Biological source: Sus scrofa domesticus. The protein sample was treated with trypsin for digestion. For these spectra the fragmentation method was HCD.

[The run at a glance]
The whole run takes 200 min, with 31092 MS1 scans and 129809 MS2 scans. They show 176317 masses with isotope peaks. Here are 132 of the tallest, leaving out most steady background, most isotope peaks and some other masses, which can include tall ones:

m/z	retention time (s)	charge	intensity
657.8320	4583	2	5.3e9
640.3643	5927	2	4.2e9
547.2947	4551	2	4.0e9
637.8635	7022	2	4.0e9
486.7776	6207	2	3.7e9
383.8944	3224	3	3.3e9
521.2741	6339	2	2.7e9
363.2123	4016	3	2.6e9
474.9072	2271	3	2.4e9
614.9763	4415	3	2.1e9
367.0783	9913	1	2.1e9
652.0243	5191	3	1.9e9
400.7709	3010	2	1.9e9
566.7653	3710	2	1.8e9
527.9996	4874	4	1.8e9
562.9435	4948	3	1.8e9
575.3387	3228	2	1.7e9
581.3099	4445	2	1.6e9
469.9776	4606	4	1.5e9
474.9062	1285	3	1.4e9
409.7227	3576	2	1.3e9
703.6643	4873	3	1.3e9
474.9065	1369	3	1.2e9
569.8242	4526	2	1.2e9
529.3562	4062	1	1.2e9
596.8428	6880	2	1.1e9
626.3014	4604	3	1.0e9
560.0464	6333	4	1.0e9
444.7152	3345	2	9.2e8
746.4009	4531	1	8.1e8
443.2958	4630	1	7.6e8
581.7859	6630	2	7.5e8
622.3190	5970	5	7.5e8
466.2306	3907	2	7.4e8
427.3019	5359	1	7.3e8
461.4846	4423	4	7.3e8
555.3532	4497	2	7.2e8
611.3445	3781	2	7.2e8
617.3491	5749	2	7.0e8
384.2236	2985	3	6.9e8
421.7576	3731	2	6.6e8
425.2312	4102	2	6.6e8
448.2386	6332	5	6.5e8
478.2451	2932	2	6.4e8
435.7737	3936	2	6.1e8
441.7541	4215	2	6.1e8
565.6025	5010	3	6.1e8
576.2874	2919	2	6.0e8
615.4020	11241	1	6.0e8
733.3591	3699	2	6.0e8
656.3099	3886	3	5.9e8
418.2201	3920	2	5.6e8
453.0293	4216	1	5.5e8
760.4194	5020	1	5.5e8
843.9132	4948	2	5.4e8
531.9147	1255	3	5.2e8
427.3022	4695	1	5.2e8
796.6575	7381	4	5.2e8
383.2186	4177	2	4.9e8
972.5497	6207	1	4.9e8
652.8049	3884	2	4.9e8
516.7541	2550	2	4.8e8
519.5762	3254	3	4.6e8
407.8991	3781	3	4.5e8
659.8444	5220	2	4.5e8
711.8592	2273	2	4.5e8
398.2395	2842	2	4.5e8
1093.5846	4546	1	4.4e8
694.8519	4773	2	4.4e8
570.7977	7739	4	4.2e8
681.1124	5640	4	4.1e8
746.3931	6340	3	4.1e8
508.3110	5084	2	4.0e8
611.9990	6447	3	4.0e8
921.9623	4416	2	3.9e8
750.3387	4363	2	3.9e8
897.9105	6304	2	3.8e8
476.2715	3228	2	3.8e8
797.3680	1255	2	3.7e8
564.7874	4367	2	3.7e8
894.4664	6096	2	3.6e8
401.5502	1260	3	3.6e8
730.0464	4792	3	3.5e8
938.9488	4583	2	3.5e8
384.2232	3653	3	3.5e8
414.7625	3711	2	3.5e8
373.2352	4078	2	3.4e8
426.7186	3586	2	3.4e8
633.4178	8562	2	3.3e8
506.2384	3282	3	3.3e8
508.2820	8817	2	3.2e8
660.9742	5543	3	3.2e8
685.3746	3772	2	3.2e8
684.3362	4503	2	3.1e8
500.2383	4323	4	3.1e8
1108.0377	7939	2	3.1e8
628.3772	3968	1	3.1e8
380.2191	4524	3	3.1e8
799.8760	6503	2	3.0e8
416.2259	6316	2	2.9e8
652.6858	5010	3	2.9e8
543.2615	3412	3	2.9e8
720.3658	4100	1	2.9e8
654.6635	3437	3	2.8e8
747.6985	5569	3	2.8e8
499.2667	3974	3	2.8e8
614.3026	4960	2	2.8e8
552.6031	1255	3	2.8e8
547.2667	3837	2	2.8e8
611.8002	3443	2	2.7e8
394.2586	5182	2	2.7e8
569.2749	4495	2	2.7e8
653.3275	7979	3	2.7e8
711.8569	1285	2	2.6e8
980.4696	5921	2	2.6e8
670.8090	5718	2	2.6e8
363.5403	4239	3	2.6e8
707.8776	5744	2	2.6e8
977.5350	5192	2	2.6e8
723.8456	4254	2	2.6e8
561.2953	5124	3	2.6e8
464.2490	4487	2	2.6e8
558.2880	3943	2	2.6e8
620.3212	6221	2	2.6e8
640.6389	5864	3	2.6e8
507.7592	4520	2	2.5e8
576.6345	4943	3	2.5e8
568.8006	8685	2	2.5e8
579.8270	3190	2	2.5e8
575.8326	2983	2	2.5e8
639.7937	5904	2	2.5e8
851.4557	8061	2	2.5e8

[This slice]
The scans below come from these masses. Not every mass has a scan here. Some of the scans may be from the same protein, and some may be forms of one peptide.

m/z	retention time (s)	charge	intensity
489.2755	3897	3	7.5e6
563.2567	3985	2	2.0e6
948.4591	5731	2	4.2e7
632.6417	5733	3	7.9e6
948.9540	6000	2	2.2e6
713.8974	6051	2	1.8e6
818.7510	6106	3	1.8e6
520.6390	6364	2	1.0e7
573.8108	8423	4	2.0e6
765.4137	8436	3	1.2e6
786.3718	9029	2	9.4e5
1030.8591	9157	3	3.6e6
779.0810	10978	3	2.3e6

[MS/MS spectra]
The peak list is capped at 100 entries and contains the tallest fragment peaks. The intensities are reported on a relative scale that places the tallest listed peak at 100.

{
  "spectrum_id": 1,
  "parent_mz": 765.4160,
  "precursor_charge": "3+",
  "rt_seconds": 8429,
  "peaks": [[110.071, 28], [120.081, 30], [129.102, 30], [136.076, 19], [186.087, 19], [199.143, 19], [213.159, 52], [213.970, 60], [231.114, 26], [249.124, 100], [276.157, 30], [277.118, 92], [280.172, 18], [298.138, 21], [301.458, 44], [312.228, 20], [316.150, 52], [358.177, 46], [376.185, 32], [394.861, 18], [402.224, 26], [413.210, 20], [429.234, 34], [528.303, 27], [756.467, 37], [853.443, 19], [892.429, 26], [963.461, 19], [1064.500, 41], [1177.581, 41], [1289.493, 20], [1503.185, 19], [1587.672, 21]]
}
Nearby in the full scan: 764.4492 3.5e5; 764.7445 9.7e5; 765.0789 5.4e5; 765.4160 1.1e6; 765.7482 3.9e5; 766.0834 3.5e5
Annotated peaks:
mz,ion
276.157,y2
413.210,y3
892.429,y7
963.461,y8
1064.500,y9
1177.581,y10
277.118,b2
376.185,b3
358.177,b3-H2O
249.124,a2
199.143,VV internal
213.159,VL internal
298.138,VTD-H2O internal
312.228,VVL internal
316.150,VTD internal
429.234,LVTD internal
110.071,immonium H
120.081,immonium F
What it could be: {"EFVVLVTDVLITAHDNIHKE selected as M+2": 0.90}
Protein: Protein S100-A12 (S100A12, P80310)

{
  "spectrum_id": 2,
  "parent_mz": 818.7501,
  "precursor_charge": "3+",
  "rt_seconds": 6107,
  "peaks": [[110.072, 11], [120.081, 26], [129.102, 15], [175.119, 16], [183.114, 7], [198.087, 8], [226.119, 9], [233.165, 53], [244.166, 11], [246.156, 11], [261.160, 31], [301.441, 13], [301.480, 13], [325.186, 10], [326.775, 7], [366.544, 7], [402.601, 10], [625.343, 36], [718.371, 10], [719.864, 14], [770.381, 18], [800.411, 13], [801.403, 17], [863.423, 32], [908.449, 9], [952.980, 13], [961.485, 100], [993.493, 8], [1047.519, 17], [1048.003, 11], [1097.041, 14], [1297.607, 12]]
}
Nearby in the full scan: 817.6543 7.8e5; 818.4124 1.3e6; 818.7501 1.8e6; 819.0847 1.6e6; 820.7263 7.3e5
Annotated peaks:
mz,ion
175.119,y1
246.156,y2
625.343,y5
908.449,y8
719.864,y12^2+
770.381,y13^2+
863.423,y14^2+
961.485,y16^2+
1047.519,y18^2+
1097.041,y19^2+
261.160,b2
952.980,y16-NH3^2+
233.165,a2
110.072,immonium H
120.081,immonium F
What it could be: {"LFVGDPVWTPYNRPADHLEAR selected as M+1": 0.99}
Protein: Acireductone dioxygenase (ADI1, A0A8D1GC64)

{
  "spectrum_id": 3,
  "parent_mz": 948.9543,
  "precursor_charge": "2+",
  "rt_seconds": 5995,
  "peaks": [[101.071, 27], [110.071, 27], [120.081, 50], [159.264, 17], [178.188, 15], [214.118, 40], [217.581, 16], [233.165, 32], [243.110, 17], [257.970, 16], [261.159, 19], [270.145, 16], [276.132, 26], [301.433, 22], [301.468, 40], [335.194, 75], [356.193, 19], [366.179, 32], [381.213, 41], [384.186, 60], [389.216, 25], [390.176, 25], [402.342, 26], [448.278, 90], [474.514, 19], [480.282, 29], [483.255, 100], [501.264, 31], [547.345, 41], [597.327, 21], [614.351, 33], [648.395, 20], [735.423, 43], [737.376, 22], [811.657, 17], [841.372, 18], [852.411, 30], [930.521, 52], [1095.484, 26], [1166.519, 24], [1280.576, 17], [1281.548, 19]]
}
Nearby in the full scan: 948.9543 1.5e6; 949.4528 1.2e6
Annotated peaks:
mz,ion
381.213,y3
480.282,y4
737.376,y6
852.411,y7
1095.484,y9
1166.519,y10
1281.548,y11
261.159,b2
389.216,b3
233.165,a2
356.193,QNL internal
390.176,FQN internal
101.071,immonium Q
120.081,immonium F
What it could be: {"IFQNLDAN[Deamidated]QDEQVSFK": 0.85, "IFQNLDANQ[Deamidated]DEQVSFK": 0.15}
Protein: Protein S100-A12 (S100A12, P80310)

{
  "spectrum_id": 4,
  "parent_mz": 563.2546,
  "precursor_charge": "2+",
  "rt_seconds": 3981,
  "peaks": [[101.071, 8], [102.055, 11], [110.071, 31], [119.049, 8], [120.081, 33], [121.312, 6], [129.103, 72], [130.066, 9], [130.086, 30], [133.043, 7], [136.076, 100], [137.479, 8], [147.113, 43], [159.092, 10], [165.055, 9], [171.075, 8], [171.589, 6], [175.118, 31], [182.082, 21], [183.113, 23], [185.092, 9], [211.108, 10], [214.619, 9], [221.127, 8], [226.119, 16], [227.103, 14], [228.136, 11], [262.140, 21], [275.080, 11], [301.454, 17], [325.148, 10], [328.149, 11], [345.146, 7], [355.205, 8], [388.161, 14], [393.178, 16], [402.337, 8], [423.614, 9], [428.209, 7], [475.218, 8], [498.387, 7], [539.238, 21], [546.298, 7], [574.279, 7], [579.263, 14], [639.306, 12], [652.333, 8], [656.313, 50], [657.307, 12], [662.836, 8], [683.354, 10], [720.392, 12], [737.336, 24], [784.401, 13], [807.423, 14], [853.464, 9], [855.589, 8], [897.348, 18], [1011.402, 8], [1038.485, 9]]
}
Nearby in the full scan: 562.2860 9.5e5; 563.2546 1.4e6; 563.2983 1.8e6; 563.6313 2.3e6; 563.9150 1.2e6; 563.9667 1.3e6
Annotated peaks:
mz,ion
147.113,y1
262.140,y2
393.178,y3
579.263,y4
737.336,y6
897.348,y7
1011.402,y8
228.136,b2
388.161,b3
129.103,y1-H2O
130.086,y1-NH3
211.108,b2-NH3
133.043,immonium C(cam)
159.092,immonium W
What it could be: {"LNC[Carbamidomethyl]GTWMDK selected as M+1": 0.90}
Protein: Glycogen debranching enzyme (A0A8D2C351)

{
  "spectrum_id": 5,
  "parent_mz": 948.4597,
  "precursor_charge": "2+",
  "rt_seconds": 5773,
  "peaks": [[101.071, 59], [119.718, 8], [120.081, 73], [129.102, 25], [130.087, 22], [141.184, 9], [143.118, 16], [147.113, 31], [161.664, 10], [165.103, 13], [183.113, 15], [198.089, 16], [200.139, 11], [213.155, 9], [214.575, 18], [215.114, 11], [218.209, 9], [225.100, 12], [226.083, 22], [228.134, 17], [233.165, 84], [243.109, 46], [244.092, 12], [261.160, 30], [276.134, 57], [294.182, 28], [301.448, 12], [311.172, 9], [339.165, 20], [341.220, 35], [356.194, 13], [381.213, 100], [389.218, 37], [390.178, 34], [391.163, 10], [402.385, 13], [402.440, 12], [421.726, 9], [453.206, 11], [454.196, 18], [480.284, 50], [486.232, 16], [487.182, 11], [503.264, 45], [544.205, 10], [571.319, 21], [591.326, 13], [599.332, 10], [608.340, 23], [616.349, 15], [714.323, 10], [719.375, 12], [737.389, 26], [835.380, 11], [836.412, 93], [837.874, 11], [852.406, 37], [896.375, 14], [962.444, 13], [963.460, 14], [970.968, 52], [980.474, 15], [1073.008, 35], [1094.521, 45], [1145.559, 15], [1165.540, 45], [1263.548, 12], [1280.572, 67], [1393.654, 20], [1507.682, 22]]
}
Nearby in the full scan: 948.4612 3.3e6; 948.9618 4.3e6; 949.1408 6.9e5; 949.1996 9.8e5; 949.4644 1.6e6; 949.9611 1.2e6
Compared with scan 3, this peptide measures about 0.99 Da lighter. The peaks in common include that scan's b2, b3, y3, y4, y6 and y7. Moved by the same mass: that scan's y10 to 1165.540, y11 to 1280.572.
Annotated peaks:
mz,ion
147.113,y1
294.182,y2
381.213,y3
480.284,y4
608.340,y5
737.389,y6
852.406,y7
980.474,y8
1094.521,y9
1165.540,y10
1280.572,y11
1393.654,y12
1507.682,y13
261.160,b2
389.218,b3
503.264,b4
616.349,b5
129.102,y1-H2O
130.087,y1-NH3
719.375,y6-H2O
835.380,y7-NH3
962.444,y8-H2O
963.460,y8-NH3
1263.548,y11-NH3
486.232,b4-NH3
233.165,a2
200.139,NL-CO internal
215.114,QN-CO internal
228.134,NL internal
243.109,QN internal
244.092,QD internal
276.134,FQ internal
356.194,QNL internal
390.178,FQN internal
487.182,NQDE internal
101.071,immonium Q
120.081,immonium F
What it could be: {"IFQNLDANQDEQVSFK": 0.99}
Protein: Protein S100-A12 (S100A12, P80310)

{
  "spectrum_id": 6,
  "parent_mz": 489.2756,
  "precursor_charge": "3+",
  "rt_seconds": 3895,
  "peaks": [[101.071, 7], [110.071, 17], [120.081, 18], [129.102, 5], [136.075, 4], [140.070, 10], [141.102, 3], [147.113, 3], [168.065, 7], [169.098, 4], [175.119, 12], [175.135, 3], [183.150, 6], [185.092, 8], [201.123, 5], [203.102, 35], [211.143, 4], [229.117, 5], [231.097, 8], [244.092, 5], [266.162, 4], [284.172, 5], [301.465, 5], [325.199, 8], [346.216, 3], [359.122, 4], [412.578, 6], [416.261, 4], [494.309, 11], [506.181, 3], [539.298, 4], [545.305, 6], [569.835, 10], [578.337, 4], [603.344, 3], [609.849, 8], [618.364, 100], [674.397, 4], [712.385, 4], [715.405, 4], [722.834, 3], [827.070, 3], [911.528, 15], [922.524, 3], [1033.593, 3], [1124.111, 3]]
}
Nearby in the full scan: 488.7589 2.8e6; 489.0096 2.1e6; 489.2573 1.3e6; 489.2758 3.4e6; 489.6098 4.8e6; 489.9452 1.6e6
Annotated peaks:
mz,ion
175.119,y1
416.261,y3
545.305,y4
715.405,y6
911.528,y8
569.835,y10^2+
618.364,y11^2+
412.578,y11^3+
231.097,b2
609.849,y11-NH3^2+
203.102,a2
141.102,PA-CO internal
169.098,PA internal
325.199,PAR internal
578.337,PARPVG internal
101.071,immonium Q
What it could be: {"TEPARPVGLEQLR": 0.99}
Protein: Acireductone dioxygenase (ADI1, A0A8D1GC64)

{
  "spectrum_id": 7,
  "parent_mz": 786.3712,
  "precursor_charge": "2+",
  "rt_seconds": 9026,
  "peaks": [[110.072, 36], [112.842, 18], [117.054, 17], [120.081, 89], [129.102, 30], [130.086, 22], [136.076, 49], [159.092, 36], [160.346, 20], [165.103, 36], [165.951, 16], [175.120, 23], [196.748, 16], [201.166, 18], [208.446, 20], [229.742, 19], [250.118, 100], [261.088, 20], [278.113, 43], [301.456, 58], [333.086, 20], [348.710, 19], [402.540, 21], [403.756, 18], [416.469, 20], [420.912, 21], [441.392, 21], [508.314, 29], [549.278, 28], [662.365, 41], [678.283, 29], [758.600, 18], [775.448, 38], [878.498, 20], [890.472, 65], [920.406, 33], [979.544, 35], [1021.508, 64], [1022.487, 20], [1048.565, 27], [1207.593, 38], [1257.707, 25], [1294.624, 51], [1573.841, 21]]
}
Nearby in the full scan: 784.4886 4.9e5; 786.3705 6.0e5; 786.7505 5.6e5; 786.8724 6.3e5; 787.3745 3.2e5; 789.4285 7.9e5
Annotated peaks:
mz,ion
175.120,y1
549.278,y4
662.365,y5
775.448,y6
890.472,y7
1021.508,y8
1207.593,y9
1294.624,y10
278.113,b2
261.088,b2-NH3
250.118,a2
136.076,immonium Y
159.092,immonium W
What it could be: {"NYSWMDIITIC[Carbamidomethyl]R": 0.99}
Protein: Acireductone dioxygenase (ADI1, A0A8D1GC64)

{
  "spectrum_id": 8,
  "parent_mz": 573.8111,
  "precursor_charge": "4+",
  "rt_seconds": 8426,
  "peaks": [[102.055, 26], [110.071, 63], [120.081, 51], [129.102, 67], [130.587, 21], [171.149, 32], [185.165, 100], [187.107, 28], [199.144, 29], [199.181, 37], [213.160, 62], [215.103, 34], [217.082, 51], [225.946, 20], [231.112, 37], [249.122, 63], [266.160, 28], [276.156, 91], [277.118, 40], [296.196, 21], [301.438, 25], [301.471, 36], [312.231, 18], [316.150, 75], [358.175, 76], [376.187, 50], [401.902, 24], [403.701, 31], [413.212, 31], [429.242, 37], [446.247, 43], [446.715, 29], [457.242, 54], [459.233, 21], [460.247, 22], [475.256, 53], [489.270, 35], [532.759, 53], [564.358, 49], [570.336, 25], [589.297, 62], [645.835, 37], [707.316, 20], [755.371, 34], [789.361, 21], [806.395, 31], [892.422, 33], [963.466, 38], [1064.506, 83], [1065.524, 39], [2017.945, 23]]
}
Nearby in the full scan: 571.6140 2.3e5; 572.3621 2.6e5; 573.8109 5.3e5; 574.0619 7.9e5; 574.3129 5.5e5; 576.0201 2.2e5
Annotated peaks:
mz,ion
276.156,y2
413.212,y3
755.371,y6
892.422,y7
446.715,y7^2+
963.466,y8
1064.506,y9
532.759,y9^2+
589.297,y10^2+
645.835,y11^2+
277.118,b2
376.187,b3
475.256,b4
358.175,b3-H2O
457.242,b4-H2O
570.336,b5-H2O
102.055,a1
249.122,a2
171.149,VV-CO internal
185.165,VL-CO internal
187.107,DV-CO internal
199.144,VV internal
213.160,VL internal
215.103,DV internal
217.082,TD internal
266.160,HK internal
316.150,VTD internal
110.071,immonium H
120.081,immonium F
What it could be: {"EFVVLVTDVLITAHDNIHKE": 0.99}
Protein: Protein S100-A12 (S100A12, P80310)

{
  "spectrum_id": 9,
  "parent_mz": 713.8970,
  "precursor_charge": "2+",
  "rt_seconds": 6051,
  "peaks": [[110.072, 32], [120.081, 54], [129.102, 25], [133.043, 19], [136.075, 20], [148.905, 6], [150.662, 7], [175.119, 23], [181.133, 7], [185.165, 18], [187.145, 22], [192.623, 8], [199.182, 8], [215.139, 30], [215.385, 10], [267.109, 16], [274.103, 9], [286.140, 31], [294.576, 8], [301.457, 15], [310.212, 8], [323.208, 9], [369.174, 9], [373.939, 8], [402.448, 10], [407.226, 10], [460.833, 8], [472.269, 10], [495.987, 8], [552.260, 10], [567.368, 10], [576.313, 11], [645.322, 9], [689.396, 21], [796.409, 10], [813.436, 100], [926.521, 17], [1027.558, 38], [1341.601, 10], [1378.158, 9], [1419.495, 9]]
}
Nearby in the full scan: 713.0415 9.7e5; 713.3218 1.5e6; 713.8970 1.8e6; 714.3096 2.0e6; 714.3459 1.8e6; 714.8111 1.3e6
Annotated peaks:
mz,ion
175.119,y1
813.436,y7
407.226,y7^2+
926.521,y8
286.140,b3
796.409,y7-NH3
110.072,immonium H
136.075,immonium Y
What it could be: {"GDLITLPAGIYHR selected as M+1": 0.90}
Protein: Acireductone dioxygenase (ADI1, A0A8D1GC64)

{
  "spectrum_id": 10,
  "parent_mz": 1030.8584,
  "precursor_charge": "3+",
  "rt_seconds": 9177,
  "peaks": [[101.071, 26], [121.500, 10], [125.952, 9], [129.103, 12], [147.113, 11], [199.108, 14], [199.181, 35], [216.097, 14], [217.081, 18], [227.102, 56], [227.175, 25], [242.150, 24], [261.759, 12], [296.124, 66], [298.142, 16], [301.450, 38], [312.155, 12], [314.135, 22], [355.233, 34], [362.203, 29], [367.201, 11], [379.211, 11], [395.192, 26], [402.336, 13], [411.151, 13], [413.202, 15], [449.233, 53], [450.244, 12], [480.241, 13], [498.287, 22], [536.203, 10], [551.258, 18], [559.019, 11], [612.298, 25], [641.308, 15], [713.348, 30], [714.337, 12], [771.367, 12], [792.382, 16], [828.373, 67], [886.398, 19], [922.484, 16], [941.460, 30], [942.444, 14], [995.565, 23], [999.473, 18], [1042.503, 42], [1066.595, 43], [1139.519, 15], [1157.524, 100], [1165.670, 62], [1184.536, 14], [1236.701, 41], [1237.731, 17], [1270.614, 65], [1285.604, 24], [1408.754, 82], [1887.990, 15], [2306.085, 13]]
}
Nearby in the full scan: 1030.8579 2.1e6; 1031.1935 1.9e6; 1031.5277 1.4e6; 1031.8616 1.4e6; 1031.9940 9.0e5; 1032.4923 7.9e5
Annotated peaks:
mz,ion
147.113,y1
362.203,y3
449.233,y4
612.298,y5
713.348,y6
828.373,y7
941.460,y8
1042.503,y9
1157.524,y10
1270.614,y11
227.175,b2
355.233,b3
995.565,b8
498.287,b8^2+
1066.595,b9
1165.670,b10
1236.701,b11
1408.754,b13
129.103,y1-H2O
298.142,y5-NH3^2+
1139.519,y10-H2O
199.181,a2
199.108,PE-CO internal
216.097,SQ internal
217.081,ES internal
227.102,PE internal
242.150,LQ internal
296.124,PES-H2O internal
314.135,PES internal
379.211,LQH internal
413.202,PESV internal
450.244,LQHA internal
101.071,immonium Q
What it could be: {"ILQYVLQHAVAGDPESVLDTIDTYSSQK": 0.99}
Protein: Catechol O-methyltransferase (COMT, D3K5L3)

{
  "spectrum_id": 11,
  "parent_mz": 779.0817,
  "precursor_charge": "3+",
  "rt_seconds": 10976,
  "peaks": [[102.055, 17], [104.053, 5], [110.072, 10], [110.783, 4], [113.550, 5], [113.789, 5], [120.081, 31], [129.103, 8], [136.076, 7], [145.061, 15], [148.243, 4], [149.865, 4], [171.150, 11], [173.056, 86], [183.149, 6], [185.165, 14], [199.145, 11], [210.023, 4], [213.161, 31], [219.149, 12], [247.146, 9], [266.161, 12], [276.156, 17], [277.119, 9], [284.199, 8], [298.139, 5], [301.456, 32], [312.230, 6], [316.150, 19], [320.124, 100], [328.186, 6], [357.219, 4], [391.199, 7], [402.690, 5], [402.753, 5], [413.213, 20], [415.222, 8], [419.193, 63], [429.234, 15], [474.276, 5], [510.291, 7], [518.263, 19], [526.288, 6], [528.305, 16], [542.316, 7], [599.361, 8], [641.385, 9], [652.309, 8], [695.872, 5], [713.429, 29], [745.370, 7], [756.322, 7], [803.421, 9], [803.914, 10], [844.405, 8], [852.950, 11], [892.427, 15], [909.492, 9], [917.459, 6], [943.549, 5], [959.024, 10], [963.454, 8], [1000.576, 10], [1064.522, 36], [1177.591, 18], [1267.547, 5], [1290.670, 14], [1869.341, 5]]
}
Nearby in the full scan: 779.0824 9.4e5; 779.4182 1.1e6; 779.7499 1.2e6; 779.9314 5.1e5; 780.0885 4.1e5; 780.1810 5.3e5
Compared with scan 8, the neutral mass is about 43.01 Da heavier. Recurring here: scan 8's y2, y3, y7, y8 and y9. Moved by the same mass: scan 8's b2 to 320.124, b3 to 419.193, b4 to 518.263.
Annotated peaks:
mz,ion
276.156,y2
413.213,y3
892.427,y7
963.454,y8
1064.522,y9
1177.591,y10
1290.670,y11
803.421,y14^2+
852.950,y15^2+
909.492,y16^2+
959.024,y17^2+
173.056,b1
320.124,b2
419.193,b3
518.263,b4
145.061,a1
391.199,a3
171.150,VV-CO internal
185.165,VL-CO internal
199.145,VV internal
213.161,VL internal
219.149,FV-CO internal
247.146,FV internal
266.161,HK internal
298.139,VTD-H2O internal
312.230,VVL internal
316.150,VTD internal
328.186,DVL internal
415.222,VTDV internal
429.234,LVTD internal
102.055,immonium E
110.072,immonium H
120.081,immonium F
What it could be: {"[Carbamyl]-EFVVLVTDVLITAHDNIHKE": 0.90}
Protein: Protein S100-A12 (S100A12, P80310)

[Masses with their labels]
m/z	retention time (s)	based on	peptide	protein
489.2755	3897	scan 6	TEPARPVGLEQLR	ADI1
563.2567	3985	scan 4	LNC[Carbamidomethyl]GTWMDK selected as M+1	Glycogen debranching enzyme (A0A8D2C351)
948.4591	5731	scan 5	IFQNLDANQDEQVSFK	S100A12
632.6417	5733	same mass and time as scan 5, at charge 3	IFQNLDANQDEQVSFK	S100A12
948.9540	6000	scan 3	IFQNLDAN[Deamidated]QDEQVSFK (site uncertain)	S100A12
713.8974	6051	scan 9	GDLITLPAGIYHR selected as M+1	ADI1
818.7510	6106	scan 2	LFVGDPVWTPYNRPADHLEAR selected as M+1	ADI1
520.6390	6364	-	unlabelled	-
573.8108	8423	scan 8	EFVVLVTDVLITAHDNIHKE	S100A12
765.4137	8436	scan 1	EFVVLVTDVLITAHDNIHKE selected as M+2	S100A12
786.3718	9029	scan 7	NYSWMDIITIC[Carbamidomethyl]R	ADI1
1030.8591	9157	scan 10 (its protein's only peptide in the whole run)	ILQYVLQHAVAGDPESVLDTIDTYSSQK	COMT (rests on one peptide)
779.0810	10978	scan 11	[Carbamyl]-EFVVLVTDVLITAHDNIHKE	S100A12

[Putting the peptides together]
- Scans 1, 3, 5, 8 and 11: 2 peptides of Protein S100-A12 (S100A12, P80310). These scans cover residues 57-92 of its 92 residues.
- Scans 2, 6, 7 and 9: 4 peptides of Acireductone dioxygenase (ADI1, A0A8D1GC64). These scans cover residues 222-234, 262-273, 324-336 and 350-370 of its 381 residues.